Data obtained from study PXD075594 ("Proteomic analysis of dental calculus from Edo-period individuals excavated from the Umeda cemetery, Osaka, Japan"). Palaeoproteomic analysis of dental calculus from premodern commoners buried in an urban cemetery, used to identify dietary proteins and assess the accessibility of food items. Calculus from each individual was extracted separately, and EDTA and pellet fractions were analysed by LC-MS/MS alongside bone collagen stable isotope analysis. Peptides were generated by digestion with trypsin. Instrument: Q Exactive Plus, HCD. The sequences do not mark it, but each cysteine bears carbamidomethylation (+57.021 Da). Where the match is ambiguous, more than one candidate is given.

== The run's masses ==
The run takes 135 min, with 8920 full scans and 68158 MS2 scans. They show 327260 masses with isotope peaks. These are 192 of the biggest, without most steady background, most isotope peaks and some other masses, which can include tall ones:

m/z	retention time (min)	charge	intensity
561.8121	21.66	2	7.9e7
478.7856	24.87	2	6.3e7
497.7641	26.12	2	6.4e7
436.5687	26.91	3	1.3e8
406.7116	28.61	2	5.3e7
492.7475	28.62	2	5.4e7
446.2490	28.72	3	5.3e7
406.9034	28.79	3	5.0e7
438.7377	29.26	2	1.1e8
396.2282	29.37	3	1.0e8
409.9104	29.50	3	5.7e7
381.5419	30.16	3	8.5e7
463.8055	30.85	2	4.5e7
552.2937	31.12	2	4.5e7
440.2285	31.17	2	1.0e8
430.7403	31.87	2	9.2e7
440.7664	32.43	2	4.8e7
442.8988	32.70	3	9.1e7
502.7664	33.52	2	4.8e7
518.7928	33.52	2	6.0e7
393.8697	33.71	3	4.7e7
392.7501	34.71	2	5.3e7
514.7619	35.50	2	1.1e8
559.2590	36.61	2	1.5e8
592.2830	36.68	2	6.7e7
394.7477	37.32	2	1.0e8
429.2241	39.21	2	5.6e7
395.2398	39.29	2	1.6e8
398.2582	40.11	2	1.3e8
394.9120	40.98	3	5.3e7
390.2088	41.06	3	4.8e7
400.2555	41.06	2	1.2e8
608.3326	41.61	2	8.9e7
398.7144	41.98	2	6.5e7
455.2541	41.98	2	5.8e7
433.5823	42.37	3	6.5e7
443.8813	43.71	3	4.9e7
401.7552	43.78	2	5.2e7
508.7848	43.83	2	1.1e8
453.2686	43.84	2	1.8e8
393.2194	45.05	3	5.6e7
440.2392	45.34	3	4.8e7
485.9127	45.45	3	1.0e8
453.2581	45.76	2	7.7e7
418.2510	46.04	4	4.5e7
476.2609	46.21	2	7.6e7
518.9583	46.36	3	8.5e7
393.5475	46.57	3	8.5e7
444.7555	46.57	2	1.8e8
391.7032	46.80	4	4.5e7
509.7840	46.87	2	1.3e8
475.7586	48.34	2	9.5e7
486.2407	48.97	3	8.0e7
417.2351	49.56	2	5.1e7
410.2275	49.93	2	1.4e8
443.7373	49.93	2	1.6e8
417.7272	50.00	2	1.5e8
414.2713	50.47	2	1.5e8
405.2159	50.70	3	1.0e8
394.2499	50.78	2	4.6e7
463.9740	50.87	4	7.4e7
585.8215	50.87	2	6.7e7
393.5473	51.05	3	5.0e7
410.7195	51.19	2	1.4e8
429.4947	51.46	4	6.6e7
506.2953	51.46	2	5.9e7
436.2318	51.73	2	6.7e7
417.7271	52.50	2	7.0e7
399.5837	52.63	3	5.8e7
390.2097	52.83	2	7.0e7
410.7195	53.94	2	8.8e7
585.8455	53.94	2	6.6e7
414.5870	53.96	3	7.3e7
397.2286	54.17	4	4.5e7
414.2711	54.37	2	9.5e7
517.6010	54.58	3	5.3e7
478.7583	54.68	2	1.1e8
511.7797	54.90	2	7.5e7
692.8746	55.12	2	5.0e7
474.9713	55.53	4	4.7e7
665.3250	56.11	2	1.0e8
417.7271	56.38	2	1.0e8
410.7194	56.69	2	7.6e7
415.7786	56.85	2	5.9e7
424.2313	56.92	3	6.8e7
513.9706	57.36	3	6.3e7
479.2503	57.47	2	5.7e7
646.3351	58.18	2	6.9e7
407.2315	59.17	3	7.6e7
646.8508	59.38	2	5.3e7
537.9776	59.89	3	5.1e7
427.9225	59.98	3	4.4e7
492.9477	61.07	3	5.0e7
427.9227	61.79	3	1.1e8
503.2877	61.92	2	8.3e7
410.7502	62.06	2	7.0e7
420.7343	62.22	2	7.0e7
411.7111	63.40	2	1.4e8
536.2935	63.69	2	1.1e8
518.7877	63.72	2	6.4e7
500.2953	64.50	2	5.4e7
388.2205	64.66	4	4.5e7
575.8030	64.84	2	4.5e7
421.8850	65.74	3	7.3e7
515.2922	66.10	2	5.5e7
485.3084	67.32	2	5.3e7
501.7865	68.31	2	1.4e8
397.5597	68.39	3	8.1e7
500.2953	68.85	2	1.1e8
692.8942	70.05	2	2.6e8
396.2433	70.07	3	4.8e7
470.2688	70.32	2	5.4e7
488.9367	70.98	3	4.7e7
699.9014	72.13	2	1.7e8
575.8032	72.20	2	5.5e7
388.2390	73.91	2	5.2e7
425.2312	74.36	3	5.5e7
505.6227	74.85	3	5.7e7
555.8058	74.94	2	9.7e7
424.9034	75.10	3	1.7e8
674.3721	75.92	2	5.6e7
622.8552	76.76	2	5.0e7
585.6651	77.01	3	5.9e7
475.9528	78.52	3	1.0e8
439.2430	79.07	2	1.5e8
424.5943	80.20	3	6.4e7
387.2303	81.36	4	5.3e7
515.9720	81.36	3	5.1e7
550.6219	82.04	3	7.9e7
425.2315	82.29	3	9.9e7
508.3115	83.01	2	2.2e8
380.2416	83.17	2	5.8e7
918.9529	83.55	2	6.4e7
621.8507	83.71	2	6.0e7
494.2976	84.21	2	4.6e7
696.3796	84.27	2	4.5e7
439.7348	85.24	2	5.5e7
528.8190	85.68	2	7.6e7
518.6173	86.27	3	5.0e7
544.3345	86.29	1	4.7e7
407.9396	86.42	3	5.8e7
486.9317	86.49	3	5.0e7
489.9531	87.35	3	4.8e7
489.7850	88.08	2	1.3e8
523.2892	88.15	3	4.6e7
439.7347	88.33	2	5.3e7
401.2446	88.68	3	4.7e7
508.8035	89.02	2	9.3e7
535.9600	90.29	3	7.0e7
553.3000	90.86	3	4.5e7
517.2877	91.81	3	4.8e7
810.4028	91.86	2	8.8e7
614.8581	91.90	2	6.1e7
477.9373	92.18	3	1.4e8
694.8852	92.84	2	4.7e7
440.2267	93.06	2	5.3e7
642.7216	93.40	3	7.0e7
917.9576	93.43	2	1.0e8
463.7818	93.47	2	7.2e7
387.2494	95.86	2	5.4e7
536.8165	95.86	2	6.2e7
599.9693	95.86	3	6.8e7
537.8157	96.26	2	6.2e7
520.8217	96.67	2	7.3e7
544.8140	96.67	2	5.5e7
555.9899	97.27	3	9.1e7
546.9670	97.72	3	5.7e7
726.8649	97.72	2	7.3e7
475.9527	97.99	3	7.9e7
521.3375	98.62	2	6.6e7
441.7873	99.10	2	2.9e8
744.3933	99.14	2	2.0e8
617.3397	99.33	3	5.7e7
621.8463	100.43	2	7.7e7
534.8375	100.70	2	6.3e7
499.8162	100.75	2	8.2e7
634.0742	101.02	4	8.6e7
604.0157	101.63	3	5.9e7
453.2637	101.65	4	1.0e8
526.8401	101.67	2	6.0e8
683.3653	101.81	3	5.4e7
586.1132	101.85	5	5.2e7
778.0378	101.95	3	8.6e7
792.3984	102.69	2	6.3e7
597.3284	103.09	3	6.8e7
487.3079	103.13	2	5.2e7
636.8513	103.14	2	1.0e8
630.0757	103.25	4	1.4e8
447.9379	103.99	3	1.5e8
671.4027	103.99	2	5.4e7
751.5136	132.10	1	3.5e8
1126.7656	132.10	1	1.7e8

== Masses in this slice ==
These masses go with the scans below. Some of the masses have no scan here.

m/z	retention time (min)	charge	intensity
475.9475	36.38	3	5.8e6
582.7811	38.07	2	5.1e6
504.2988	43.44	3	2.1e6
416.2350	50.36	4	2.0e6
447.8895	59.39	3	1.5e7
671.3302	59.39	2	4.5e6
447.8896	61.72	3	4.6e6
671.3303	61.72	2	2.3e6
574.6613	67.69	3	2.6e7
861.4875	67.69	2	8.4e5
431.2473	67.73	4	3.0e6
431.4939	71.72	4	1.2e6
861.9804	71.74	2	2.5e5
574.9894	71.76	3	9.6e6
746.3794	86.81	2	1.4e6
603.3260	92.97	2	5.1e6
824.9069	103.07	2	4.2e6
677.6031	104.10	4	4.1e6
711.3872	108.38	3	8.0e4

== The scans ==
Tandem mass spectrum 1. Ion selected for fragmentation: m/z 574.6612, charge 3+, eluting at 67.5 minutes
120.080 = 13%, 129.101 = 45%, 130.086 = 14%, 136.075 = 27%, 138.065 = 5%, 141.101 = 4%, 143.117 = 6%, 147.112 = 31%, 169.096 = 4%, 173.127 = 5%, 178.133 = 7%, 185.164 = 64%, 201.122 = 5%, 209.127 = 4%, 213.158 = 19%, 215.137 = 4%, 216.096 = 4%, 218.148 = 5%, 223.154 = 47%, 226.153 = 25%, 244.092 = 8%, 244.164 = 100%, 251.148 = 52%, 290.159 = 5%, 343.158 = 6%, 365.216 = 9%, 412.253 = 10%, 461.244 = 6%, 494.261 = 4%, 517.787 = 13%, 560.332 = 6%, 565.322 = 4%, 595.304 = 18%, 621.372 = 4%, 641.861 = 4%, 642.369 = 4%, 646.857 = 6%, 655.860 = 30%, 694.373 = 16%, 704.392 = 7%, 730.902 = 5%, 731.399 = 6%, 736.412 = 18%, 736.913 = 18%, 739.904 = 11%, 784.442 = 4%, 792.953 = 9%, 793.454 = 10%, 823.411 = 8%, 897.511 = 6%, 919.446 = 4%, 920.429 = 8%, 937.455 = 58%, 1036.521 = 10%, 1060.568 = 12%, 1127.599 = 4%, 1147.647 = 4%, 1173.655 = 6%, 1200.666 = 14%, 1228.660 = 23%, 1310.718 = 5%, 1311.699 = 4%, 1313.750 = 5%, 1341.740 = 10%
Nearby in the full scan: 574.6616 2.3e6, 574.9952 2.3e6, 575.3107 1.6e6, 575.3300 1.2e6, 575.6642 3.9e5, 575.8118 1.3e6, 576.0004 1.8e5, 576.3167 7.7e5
Top candidate: HLTEQGVRLLYPAPK
Conf.: very high
Ions assigned: 147.112: y1+, 244.164: y2+, 412.253: y4+, 621.372: y11++, 736.412: y13++, 792.953: y14++, 251.148: b2+, 461.244: b8++, 517.787: b9++, 1147.647: b10+, 1310.718: b11+, 655.860: b11++, 704.392: b12++, 739.904: b13++, 129.101: y1-H2O+, 130.086: y1-NH3+, 226.153: y2-H2O+, 784.442: y14-NH3++, 565.322: b10-H2O++, 646.857: b11-H2O++, 730.902: b13-H2O++, 223.154: a2+, 141.101: int PA-CO, 169.096: int PA, 215.137: int LT, 136.075: Imm-Y, 731.399: b13-H2O++ iso1, 736.913: y13++ iso1, 793.454: y14++ iso1

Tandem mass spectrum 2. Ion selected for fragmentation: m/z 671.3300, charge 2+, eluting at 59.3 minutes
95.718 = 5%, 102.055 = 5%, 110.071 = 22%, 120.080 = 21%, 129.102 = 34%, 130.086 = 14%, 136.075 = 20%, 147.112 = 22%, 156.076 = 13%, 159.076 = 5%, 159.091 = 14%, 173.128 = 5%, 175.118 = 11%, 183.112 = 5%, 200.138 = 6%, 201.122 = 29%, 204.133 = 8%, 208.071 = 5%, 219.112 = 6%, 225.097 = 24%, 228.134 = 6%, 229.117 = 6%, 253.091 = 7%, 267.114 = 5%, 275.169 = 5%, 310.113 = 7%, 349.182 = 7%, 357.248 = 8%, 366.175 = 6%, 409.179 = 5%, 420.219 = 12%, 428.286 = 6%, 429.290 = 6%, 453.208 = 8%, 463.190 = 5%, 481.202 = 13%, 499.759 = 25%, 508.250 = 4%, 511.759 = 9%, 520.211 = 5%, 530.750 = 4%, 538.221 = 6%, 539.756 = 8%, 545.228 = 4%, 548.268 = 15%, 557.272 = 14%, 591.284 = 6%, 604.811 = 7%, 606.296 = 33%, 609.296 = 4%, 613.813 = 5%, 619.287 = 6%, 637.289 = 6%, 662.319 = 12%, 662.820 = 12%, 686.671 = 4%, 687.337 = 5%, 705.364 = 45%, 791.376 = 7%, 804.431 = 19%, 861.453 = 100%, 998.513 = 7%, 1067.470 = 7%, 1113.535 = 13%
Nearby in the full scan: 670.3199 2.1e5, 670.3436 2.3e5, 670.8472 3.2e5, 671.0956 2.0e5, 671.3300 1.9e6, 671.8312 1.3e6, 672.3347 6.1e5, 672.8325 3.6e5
Top candidate: DLN(+0.98)HGVVWASSR
Conf.: very high
Ions assigned: 175.118: y1+, 349.182: y3+, 420.219: y4+, 606.296: y5+, 705.364: y6+, 804.431: y7+, 861.453: y8+, 998.513: y9+, 499.759: y9++, 1113.535: y10+, 557.272: y10++, 613.813: y11++, 229.117: b2+, 481.202: b4+, 538.221: b5+, 637.289: b6+, 548.268: y10-H2O++, 604.811: y11-H2O++, 463.190: b4-H2O+, 520.211: b5-H2O+, 453.208: b8-NH3++, 201.122: a2+, 609.296: a6+, 662.319: parent-H2O++, 662.820: parent-NH3++, 159.076: int AS, 225.097: int N(+0.98)H-CO, 253.091: int N(+0.98)H, 310.113: int N(+0.98)HG, 366.175: int LN(+0.98)H, 409.179: int N(+0.98)HGV, 110.071: Imm-H, 159.091: Imm-W

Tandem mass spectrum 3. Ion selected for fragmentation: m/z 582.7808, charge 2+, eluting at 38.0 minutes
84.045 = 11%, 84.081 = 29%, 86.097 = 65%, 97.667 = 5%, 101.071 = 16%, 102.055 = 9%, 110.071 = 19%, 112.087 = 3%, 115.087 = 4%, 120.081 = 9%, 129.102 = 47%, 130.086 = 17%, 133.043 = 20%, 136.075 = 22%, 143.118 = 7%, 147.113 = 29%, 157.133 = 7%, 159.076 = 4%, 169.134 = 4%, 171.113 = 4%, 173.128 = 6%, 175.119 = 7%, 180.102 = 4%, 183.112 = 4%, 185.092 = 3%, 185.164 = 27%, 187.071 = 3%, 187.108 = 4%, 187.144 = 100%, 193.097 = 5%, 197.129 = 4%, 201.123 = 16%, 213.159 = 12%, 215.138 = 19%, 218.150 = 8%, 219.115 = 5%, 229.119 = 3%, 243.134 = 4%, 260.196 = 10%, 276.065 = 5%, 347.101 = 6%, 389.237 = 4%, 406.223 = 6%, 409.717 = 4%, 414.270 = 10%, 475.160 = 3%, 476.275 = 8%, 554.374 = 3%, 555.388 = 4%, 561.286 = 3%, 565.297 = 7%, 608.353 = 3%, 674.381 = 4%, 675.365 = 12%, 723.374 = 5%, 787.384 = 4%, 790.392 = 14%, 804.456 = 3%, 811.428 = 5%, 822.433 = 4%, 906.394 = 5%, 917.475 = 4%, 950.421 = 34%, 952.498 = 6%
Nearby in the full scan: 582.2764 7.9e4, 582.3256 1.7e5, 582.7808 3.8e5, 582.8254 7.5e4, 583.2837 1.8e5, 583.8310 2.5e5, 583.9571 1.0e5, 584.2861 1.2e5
Top candidate: TLCDAQSELK
Conf.: very high
Ions assigned: 147.113: y1+, 260.196: y2+, 389.237: y3+, 476.275: y4+, 675.365: y6+, 790.392: y7+, 950.421: y8+, 215.138: b2+, 129.102: y1-H2O+, 130.086: y1-NH3+, 197.129: b2-H2O+, 187.144: a2+, 159.076: int DA-CO, 187.071: int DA, 243.134: int EL, 276.065: int CD, 347.101: int CDA, 475.160: int CDAQ, 84.045: Imm-E-H2O, 84.081: Imm-K-NH3, 86.097: Imm-L/I, 101.071: Imm-Q, 102.055: Imm-E, 133.043: Imm-C(cam)

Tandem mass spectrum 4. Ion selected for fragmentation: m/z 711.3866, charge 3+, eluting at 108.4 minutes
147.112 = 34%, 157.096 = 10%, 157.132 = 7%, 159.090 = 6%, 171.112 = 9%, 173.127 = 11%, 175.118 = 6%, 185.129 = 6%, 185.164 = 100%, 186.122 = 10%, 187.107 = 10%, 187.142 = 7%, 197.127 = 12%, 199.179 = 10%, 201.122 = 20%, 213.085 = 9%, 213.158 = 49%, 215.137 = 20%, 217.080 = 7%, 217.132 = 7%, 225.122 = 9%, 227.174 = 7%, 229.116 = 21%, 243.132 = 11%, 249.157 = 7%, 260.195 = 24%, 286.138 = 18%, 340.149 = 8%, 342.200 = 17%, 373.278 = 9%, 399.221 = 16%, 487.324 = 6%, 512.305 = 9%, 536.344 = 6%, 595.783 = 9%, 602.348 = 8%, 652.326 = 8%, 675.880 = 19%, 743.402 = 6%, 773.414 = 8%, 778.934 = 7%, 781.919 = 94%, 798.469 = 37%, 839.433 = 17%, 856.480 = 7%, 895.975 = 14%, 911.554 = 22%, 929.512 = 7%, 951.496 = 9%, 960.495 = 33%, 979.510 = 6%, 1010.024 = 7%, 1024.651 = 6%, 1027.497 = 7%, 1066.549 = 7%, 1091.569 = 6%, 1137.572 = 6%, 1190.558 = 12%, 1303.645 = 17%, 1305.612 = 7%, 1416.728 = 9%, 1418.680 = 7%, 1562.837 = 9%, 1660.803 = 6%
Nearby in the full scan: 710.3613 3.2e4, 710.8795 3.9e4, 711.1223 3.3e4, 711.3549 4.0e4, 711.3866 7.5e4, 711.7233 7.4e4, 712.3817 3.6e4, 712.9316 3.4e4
Top candidate: IVELDPDTSVERELYLIK
Conf.: very high
Ions assigned: 147.112: y1+, 260.195: y2+, 373.278: y3+, 187.142: y3++, 536.344: y4+, 675.880: y11++, 1562.837: y13+, 781.919: y13++, 839.433: y14++, 895.975: y15++, 960.495: y16++, 1010.024: y17++, 213.158: b2+, 342.200: b3+, 951.496: y16-H2O++, 185.164: a2+, 187.107: int SV, 199.179: int LI-CO, 201.122: int VE-CO, 213.085: int DP, 215.137: int EL-CO, 217.080: int DT, 225.122: int EL-H2O, 227.174: int LI, 229.116: int VE, 243.132: int EL

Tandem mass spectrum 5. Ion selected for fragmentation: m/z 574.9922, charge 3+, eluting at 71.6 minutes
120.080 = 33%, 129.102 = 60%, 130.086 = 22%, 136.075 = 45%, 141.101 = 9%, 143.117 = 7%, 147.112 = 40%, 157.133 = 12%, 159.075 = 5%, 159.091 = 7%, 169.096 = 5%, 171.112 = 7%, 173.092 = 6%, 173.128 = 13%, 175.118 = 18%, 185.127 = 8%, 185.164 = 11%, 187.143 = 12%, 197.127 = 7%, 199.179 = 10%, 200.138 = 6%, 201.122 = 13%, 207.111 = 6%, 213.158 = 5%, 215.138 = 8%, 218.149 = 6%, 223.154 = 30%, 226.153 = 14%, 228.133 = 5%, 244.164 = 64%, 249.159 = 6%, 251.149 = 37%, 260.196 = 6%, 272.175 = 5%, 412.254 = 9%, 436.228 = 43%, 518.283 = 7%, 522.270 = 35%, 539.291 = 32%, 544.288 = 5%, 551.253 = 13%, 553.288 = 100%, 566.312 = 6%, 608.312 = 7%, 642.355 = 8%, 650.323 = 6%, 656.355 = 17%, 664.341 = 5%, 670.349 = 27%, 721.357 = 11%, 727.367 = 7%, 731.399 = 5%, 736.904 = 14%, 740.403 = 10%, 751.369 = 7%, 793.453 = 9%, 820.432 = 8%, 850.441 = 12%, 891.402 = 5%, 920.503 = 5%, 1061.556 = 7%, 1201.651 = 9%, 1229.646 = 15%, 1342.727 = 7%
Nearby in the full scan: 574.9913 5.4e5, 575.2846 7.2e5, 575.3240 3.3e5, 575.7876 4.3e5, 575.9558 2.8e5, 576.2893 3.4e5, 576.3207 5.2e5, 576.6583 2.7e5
Relative to scan 1, this peptide measures about 0.99 Da heavier. Shared peaks include that scan's b2+, y1+, y2+ and y4+. Moved by the same mass, divided by the ion's charge: scan 1's b9++ to 518.283, b11++ to 656.355, b13++ to 740.403, y13++ to 736.904, y14++ to 793.453.
Top candidate: HLTEQ(+0.98)GVRLLYPAPK
Conf.: moderate
Ions assigned: 147.112: y1+, 244.164: y2+, 412.254: y4+, 736.904: y13++, 793.453: y14++, 251.149: b2+, 518.283: b9++, 656.355: b11++, 740.403: b13++, 129.102: y1-H2O+, 130.086: y1-NH3+, 226.153: y2-H2O+, 566.312: b10-NH3++, 731.399: b13-H2O++, 223.154: a2+, 136.075: Imm-Y

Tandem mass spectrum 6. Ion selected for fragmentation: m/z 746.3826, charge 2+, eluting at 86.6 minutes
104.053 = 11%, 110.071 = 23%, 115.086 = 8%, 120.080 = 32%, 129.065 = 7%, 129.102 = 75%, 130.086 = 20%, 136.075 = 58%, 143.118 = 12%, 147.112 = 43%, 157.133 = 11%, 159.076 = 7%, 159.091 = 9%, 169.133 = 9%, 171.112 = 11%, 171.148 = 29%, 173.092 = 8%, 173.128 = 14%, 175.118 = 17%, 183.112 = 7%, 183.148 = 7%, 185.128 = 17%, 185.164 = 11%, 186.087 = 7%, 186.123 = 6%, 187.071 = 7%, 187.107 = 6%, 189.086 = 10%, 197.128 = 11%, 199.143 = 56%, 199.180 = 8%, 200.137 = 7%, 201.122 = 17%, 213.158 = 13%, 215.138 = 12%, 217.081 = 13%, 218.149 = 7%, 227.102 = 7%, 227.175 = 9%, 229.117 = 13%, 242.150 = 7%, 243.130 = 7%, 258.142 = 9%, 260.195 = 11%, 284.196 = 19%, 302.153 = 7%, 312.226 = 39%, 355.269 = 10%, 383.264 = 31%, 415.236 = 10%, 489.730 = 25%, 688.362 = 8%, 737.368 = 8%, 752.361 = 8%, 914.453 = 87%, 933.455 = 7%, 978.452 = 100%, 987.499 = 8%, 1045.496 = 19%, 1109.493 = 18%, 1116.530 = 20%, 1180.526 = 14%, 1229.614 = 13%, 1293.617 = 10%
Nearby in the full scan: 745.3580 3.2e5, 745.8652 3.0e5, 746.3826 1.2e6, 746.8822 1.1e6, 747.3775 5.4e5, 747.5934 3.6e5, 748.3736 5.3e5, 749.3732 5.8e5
Top candidate: VVLAMPETM(+15.99)SLER
Conf.: very high
Ions assigned: 175.118: y1+, 752.361: y6+, 978.452: y8+, 489.730: y8++, 1109.493: y9+, 1180.526: y10+, 1293.617: y11+, 199.143: b2+, 312.226: b3+, 383.264: b4+, 688.362: y6-CH4SO+, 914.453: y8-CH4SO+, 1045.496: y9-CH4SO+, 1116.530: y10-CH4SO+, 1229.614: y11-CH4SO+, 171.148: a2+, 355.269: a4+, 737.368: parent-H2O++, 284.196: int VLA, 415.236: int VLAM, 104.053: Imm-M

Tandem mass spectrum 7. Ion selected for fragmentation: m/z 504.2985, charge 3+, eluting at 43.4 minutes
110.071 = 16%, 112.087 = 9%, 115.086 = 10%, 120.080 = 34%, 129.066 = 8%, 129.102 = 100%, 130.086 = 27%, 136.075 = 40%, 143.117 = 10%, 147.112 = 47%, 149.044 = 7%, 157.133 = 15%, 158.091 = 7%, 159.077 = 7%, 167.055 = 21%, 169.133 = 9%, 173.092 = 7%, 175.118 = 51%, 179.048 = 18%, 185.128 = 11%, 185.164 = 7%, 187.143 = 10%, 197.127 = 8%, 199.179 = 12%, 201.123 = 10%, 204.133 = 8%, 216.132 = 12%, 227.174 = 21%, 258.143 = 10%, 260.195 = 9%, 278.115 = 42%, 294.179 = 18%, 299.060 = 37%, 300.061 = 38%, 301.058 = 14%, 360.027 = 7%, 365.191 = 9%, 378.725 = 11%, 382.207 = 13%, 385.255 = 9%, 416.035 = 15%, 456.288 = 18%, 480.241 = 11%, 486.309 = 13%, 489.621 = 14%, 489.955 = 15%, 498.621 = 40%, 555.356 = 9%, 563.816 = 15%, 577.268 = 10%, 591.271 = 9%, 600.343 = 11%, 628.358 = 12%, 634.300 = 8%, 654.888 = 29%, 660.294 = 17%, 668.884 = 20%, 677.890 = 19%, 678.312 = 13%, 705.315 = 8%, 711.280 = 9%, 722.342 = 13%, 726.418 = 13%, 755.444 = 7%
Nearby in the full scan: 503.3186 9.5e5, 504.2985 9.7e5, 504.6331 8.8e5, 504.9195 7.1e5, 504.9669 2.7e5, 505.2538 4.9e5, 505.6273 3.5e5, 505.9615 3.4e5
Top candidate: RVSLVAERNTPLR
Conf.: very high
Ions assigned: 175.118: y1+, 385.255: y3+, 600.343: y5+, 378.725: y6++, 628.358: y11++, 677.890: y12++, 456.288: b4+, 555.356: b5+, 755.444: b7+, 563.816: b10++, 668.884: b12++, 158.091: y1-NH3+, 120.080: b2-NH3++, 498.621: parent-NH3+++, 112.087: Imm-R-NH3

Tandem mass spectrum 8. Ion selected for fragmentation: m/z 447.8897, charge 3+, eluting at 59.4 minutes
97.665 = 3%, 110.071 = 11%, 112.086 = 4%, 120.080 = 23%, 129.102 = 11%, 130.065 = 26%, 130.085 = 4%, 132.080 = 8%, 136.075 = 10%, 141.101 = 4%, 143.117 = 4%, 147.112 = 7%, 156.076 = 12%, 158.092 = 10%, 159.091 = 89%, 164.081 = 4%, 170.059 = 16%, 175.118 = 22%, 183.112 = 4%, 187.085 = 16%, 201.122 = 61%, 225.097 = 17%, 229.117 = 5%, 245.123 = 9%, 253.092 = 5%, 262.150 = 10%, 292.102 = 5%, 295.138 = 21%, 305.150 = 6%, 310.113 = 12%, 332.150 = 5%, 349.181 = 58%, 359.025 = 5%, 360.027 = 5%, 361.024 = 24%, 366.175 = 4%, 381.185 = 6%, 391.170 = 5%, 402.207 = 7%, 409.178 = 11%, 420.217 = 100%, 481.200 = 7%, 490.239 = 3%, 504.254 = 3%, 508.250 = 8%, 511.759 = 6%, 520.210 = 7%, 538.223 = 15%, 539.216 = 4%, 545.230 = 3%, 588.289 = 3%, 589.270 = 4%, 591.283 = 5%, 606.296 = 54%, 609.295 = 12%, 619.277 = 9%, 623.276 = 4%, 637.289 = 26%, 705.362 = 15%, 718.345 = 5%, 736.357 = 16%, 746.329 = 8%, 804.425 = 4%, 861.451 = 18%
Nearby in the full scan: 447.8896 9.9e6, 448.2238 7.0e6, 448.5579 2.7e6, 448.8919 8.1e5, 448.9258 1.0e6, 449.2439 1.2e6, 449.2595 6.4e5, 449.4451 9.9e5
Same neutral mass as scan 2, in a different charge state and at about the same time. Shared peaks include scan 2's b6+, y1+, y3+, y4+, y5+, y6+, y7+ and y8+.
Top candidate: DLN(+0.98)HGVVWASSR
Conf.: high
Ions assigned: 175.118: y1+, 262.150: y2+, 349.181: y3+, 420.217: y4+, 606.296: y5+, 705.362: y6+, 804.425: y7+, 861.451: y8+, 229.117: b2+, 481.200: b4+, 538.223: b5+, 637.289: b6+, 736.357: b7+, 158.092: y1-NH3+, 245.123: y2-NH3+, 402.207: y4-H2O+, 588.289: y5-H2O+, 589.270: y5-NH3+, 295.138: y5-NH3++, 520.210: b5-H2O+, 619.277: b6-H2O+, 718.345: b7-H2O+, 201.122: a2+, 609.295: a6+, 225.097: int N(+0.98)H-CO, 253.092: int N(+0.98)H, 310.113: int N(+0.98)HG, 366.175: int LN(+0.98)H, 409.178: int N(+0.98)HGV, 110.071: Imm-H, 112.086: Imm-R-NH3, 159.091: Imm-W

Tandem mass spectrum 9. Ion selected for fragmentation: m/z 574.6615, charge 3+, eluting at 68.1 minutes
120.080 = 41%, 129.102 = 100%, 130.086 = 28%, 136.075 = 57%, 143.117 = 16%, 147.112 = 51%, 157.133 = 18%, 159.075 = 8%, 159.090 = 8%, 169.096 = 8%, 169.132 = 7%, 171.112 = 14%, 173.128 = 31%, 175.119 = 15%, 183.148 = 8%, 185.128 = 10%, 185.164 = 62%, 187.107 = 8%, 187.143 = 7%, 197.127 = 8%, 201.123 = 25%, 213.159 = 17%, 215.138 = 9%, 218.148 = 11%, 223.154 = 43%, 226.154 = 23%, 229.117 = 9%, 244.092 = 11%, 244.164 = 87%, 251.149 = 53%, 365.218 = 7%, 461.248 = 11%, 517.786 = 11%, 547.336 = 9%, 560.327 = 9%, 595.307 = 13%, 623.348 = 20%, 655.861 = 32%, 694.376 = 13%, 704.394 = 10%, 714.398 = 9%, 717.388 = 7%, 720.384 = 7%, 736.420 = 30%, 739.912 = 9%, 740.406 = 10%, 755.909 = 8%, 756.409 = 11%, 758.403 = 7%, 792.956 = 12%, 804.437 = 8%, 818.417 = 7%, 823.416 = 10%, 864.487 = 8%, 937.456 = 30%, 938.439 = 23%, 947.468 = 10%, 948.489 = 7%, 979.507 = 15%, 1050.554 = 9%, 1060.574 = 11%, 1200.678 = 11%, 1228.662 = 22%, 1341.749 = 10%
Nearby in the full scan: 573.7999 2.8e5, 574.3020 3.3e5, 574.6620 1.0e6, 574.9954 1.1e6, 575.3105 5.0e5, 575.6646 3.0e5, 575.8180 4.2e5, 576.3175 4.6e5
The same precursor as scan 1. Recurring here: scan 1's b9++, b11++, b12++, b13++, y1+, y2+, y13++ and y14++.
Top candidate: HLTEQGVRLLYPAPK
Conf.: very high
Ions assigned: 147.112: y1+, 244.164: y2+, 736.420: y13++, 792.956: y14++, 251.149: b2+, 461.248: b8++, 517.786: b9++, 655.861: b11++, 704.394: b12++, 739.912: b13++, 129.102: y1-H2O+, 130.086: y1-NH3+, 226.154: y2-H2O+, 223.154: a2+, 136.075: Imm-Y

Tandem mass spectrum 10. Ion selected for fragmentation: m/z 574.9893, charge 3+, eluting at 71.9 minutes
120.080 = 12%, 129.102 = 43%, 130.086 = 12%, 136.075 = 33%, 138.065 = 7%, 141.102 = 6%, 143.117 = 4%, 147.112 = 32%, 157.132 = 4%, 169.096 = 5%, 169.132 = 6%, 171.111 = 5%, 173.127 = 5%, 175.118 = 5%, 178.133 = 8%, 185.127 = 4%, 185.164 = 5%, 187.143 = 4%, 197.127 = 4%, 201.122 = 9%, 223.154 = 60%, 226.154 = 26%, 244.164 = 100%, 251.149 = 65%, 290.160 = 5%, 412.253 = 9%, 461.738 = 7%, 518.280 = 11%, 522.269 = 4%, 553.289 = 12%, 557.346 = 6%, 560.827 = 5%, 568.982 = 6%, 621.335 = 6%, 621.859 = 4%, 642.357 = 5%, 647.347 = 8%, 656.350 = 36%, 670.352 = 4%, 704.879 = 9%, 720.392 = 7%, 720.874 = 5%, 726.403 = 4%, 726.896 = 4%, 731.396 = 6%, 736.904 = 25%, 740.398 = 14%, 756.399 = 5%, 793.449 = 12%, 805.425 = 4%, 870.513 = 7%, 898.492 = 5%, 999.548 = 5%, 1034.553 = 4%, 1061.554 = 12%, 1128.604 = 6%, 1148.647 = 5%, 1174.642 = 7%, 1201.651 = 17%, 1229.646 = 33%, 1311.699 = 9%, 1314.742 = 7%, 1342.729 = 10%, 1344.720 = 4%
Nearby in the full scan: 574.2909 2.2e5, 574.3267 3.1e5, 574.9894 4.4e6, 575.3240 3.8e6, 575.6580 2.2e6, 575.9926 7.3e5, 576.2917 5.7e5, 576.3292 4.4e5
Against scan 9, this peptide measures about 0.98 Da heavier. Recurring here: scan 9's b2+, y1+ and y2+. Moved by the same mass, divided by the ion's charge: scan 9's b8++ to 461.738, b9++ to 518.280, b11++ to 656.350, b12++ to 704.879, b13++ to 740.398.
Top candidate: HLTEQ(+0.98)GVRLLYPAPK
Conf.: very high
Ions assigned: 147.112: y1+, 244.164: y2+, 412.253: y4+, 621.859: y11++, 736.904: y13++, 793.449: y14++, 251.149: b2+, 461.738: b8++, 518.280: b9++, 1311.699: b11+, 656.350: b11++, 704.879: b12++, 740.398: b13++, 129.102: y1-H2O+, 130.086: y1-NH3+, 226.154: y2-H2O+, 647.347: b11-H2O++, 731.396: b13-H2O++, 223.154: a2+, 568.982: parent-H2O+++, 141.102: int PA-CO, 169.096: int PA, 136.075: Imm-Y

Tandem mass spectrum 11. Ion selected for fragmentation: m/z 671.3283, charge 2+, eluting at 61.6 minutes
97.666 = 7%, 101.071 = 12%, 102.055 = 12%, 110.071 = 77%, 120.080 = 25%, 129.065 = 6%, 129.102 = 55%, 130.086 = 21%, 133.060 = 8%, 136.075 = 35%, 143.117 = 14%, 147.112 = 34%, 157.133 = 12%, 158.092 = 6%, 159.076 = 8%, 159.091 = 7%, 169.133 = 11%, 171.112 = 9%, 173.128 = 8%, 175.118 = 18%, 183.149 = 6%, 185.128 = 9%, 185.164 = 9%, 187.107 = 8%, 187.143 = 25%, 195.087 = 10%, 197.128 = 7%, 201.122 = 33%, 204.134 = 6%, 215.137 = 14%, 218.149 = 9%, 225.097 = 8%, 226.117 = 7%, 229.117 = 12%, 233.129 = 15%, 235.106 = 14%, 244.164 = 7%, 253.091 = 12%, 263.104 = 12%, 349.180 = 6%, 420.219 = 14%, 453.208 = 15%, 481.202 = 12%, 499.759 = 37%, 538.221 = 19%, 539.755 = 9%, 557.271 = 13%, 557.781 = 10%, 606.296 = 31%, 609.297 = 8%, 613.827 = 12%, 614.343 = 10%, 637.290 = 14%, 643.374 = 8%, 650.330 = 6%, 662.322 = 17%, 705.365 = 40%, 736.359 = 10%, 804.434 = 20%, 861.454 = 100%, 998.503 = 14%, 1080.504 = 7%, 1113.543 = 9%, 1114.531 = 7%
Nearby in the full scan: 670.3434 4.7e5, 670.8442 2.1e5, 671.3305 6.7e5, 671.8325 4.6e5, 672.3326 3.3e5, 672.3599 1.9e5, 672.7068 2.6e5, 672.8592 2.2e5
The same precursor as scan 2, but 2 min later. Recurring here: scan 2's y5+, y6+, y7+, y8+, y9+, y9++, y10+ and y10++.
Top candidate: DLN(+0.98)HGVVWASSR
Conf.: very high
Ions assigned: 175.118: y1+, 349.180: y3+, 420.219: y4+, 606.296: y5+, 705.365: y6+, 804.434: y7+, 861.454: y8+, 998.503: y9+, 499.759: y9++, 1113.543: y10+, 557.271: y10++, 229.117: b2+, 481.202: b4+, 538.221: b5+, 637.290: b6+, 736.359: b7+, 1080.504: b10+, 158.092: y1-NH3+, 453.208: b8-NH3++, 201.122: a2+, 609.297: a6+, 662.322: parent-H2O++, 159.076: int AS, 195.087: int HG, 225.097: int N(+0.98)H-CO, 253.091: int N(+0.98)H, 110.071: Imm-H, 159.091: Imm-W

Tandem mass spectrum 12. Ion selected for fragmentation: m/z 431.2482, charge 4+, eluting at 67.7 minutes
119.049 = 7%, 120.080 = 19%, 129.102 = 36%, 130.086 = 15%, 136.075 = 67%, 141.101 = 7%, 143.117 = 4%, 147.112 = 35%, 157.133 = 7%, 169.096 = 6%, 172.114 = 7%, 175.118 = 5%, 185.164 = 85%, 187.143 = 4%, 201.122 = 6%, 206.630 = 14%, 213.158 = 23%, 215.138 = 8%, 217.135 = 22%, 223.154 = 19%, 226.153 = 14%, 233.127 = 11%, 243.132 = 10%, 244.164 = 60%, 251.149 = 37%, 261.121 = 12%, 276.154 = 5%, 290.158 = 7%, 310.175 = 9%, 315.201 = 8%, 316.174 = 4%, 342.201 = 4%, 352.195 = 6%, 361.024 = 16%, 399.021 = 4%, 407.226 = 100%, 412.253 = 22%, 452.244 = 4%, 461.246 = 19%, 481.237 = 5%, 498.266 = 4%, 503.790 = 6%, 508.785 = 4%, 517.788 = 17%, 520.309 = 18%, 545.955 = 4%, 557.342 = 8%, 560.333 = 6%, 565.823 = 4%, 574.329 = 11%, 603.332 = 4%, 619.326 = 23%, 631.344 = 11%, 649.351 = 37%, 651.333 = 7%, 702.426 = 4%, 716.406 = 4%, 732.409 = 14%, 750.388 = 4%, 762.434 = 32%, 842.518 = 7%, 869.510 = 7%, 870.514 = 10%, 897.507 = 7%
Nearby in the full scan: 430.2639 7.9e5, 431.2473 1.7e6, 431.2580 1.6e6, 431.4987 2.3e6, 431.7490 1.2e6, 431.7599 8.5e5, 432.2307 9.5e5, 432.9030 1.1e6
Same neutral mass as scan 9, at another charge and at about the same time. The peaks in common include that scan's b2+, b8++, b9++, y1+ and y2+.
Top candidate: HLTEQGVRLLYPAPK
Conf.: very high
Ions assigned: 147.112: y1+, 244.164: y2+, 315.201: y3+, 412.253: y4+, 206.630: y4++, 557.342: y10++, 251.149: b2+, 352.195: b3+, 481.237: b4+, 461.246: b8++, 517.788: b9++, 574.329: b10++, 129.102: y1-H2O+, 130.086: y1-NH3+, 226.153: y2-H2O+, 452.244: b8-H2O++, 508.785: b9-H2O++, 223.154: a2+, 136.075: Imm-Y

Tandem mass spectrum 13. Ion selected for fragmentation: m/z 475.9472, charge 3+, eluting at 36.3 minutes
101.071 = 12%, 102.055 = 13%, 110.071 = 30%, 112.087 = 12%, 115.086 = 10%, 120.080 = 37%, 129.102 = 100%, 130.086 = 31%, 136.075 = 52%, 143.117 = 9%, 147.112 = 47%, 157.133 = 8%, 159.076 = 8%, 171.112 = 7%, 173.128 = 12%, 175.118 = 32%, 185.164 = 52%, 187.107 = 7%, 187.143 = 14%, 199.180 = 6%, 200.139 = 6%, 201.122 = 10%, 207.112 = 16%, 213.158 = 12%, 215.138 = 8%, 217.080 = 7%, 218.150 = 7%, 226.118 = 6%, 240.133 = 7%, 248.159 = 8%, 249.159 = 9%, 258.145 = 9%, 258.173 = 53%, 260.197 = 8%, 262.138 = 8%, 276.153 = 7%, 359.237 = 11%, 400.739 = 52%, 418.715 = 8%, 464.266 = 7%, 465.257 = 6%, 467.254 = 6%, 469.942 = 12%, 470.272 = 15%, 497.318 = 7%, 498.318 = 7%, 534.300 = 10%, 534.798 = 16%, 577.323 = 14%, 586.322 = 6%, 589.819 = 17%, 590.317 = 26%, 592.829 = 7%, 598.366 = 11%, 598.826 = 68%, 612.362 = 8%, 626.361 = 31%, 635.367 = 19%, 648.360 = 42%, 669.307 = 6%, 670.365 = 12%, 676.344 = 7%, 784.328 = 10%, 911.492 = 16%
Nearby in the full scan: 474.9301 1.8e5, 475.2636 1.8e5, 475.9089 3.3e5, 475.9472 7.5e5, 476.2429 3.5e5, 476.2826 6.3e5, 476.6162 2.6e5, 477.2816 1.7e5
Top candidate: LVQREIGDRLAR
Conf.: very high
Ions assigned: 175.118: y1+, 359.237: y3+, 258.173: y4++, 400.739: y7++, 465.257: y8++, 213.158: b2+, 497.318: b4+, 249.159: b4++, 626.361: b5+, 911.492: b8+, 534.300: b9++, 498.318: y4-NH3+, 612.362: y5-H2O+, 670.365: y6-NH3+, 534.798: y9-NH3++, 598.826: y10-NH3++, 648.360: y11-NH3++, 185.164: a2+, 598.366: a5+, 469.942: parent-H2O+++, 470.272: parent-NH3+++, 143.117: int IG-CO, 171.112: int IG, 101.071: Imm-Q, 102.055: Imm-E, 112.087: Imm-R-NH3

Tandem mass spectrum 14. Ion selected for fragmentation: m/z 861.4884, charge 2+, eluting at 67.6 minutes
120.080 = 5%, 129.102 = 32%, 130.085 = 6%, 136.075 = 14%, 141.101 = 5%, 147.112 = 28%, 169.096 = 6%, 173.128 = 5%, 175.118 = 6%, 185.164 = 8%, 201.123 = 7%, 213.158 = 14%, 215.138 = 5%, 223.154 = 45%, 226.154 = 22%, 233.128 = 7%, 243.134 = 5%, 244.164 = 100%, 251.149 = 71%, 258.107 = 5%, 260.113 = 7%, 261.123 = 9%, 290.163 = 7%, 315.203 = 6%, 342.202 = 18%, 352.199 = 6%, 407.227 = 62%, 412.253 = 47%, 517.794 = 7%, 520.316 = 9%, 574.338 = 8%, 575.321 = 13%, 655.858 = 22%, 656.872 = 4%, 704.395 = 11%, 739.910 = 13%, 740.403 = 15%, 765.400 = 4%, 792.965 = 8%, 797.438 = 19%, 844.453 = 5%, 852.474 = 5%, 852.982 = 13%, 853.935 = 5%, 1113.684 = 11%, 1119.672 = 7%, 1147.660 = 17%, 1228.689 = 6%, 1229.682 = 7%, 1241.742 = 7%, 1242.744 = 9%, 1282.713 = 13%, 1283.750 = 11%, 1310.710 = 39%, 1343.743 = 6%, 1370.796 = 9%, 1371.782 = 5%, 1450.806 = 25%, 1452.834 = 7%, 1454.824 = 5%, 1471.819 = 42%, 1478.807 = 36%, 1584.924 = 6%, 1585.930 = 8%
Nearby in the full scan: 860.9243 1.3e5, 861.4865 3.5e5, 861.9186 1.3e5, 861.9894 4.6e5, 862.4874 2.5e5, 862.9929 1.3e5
The same neutral mass as scan 9, in a different charge state and at about the same time. The peaks in common include that scan's b2+, b9++, b11++, b12++, b13++, y1+, y2+ and y14++.
Top candidate: HLTEQGVRLLYPAPK
Conf.: very high
Ions assigned: 147.112: y1+, 244.164: y2+, 315.203: y3+, 412.253: y4+, 575.321: y5+, 1113.684: y10+, 1241.742: y11+, 1370.796: y12+, 1471.819: y13+, 1584.924: y14+, 792.965: y14++, 251.149: b2+, 352.199: b3+, 765.400: b7+, 517.794: b9++, 1147.660: b10+, 574.338: b10++, 1310.710: b11+, 655.858: b11++, 704.395: b12++, 1478.807: b13+, 739.910: b13++, 129.102: y1-H2O+, 130.085: y1-NH3+, 226.154: y2-H2O+, 520.316: y9-NH3++, 1454.824: y13-NH3+, 223.154: a2+, 1119.672: a10+, 852.474: parent-H2O++, 852.982: parent-NH3++, 141.101: int PA-CO, 169.096: int PA, 215.138: int LT, 233.128: int YP-CO, 258.107: int EQ, 261.123: int YP, 136.075: Imm-Y, 1242.744: y11+ iso1, 1585.930: y14+ iso1

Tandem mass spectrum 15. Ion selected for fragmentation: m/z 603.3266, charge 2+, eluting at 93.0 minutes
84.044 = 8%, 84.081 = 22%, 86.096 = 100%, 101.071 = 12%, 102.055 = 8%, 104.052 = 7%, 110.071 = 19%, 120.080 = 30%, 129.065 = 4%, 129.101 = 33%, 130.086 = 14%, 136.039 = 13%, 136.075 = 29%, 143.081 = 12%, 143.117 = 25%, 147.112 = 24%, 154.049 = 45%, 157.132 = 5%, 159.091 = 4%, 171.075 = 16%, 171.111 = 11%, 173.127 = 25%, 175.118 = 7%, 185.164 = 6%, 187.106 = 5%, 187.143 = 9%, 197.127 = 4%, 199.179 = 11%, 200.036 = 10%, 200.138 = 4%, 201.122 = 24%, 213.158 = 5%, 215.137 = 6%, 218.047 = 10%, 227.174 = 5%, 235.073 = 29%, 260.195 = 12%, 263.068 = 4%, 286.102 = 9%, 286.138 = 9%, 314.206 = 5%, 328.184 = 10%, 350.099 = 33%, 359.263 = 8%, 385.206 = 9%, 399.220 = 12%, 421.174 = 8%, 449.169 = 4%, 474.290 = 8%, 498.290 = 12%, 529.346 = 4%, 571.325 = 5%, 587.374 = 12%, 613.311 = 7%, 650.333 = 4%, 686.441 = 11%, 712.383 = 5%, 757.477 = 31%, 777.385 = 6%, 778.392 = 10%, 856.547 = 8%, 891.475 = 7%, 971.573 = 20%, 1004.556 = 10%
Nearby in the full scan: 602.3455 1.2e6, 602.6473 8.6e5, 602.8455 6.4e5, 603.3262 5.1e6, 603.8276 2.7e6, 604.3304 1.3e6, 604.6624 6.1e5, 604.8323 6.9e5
Top candidate: SM(+15.99)DVAVLDVIK
Conf.: very high
Ions assigned: 147.112: y1+, 260.195: y2+, 359.263: y3+, 474.290: y4+, 587.374: y5+, 686.441: y6+, 757.477: y7+, 856.547: y8+, 971.573: y9+, 235.073: b2+, 350.099: b3+, 449.169: b4+, 129.101: y1-H2O+, 130.086: y1-NH3+, 171.075: b2-CH4SO+, 286.102: b3-CH4SO+, 421.174: a4+, 571.325: parent-CH4SO++, 286.138: int DVA, 328.184: int VLD, 385.206: int DVAV, 399.220: int AVLD, 84.081: Imm-K-NH3, 86.096: Imm-L/I, 104.052: Imm-M

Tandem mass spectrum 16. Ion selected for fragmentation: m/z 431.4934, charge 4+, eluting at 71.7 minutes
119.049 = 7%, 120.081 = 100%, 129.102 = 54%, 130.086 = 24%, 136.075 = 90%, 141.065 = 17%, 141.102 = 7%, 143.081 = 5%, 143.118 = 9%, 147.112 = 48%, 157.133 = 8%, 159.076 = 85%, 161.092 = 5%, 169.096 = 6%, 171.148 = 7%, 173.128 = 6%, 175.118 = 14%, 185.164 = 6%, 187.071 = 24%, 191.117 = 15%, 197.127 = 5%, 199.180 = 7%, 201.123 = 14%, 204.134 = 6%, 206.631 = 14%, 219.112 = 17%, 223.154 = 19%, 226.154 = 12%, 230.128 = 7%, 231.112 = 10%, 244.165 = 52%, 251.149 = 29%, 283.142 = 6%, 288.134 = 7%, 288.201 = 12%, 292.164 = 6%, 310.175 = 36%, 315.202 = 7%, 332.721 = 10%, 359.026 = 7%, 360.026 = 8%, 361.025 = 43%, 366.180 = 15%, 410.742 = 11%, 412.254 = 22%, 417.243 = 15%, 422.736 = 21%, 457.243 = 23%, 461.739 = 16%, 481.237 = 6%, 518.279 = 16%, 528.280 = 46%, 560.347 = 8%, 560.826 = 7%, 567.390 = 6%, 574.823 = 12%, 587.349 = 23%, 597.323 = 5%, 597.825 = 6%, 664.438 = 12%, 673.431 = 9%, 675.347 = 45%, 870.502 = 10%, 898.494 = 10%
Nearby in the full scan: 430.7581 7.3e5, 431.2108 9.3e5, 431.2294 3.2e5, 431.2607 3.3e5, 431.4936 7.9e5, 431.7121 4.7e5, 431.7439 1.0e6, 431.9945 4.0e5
The same neutral mass as scan 10, in a different charge state and at about the same time. Shared peaks include scan 10's b2+, b8++, b9++, y1+, y2+ and y4+.
Top candidate: HLTEQ(+0.98)GVRLLYPAPK
Conf.: high
Ions assigned: 147.112: y1+, 244.165: y2+, 315.202: y3+, 412.254: y4+, 206.631: y4++, 251.149: b2+, 481.237: b4+, 461.739: b8++, 518.279: b9++, 574.823: b10++, 129.102: y1-H2O+, 130.086: y1-NH3+, 226.154: y2-H2O+, 223.154: a2+, 136.075: Imm-Y

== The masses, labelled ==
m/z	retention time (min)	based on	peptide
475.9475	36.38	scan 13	LVQREIGDRLAR
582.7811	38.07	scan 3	TLCDAQSELK
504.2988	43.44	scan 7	RVSLVAERNTPLR
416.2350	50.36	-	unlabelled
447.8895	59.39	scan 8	DLN(+0.98)HGVVWASSR
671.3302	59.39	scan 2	DLN(+0.98)HGVVWASSR
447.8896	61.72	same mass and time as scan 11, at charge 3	DLN(+0.98)HGVVWASSR
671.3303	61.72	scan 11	DLN(+0.98)HGVVWASSR
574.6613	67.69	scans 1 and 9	HLTEQGVRLLYPAPK
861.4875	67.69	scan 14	HLTEQGVRLLYPAPK
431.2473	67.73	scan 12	HLTEQGVRLLYPAPK
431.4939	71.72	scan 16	HLTEQ(+0.98)GVRLLYPAPK
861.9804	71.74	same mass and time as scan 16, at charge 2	HLTEQ(+0.98)GVRLLYPAPK
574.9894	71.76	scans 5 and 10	HLTEQ(+0.98)GVRLLYPAPK
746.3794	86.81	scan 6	VVLAMPETM(+15.99)SLER
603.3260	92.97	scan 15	SM(+15.99)DVAVLDVIK
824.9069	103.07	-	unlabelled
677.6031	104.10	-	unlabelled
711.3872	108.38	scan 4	IVELDPDTSVERELYLIK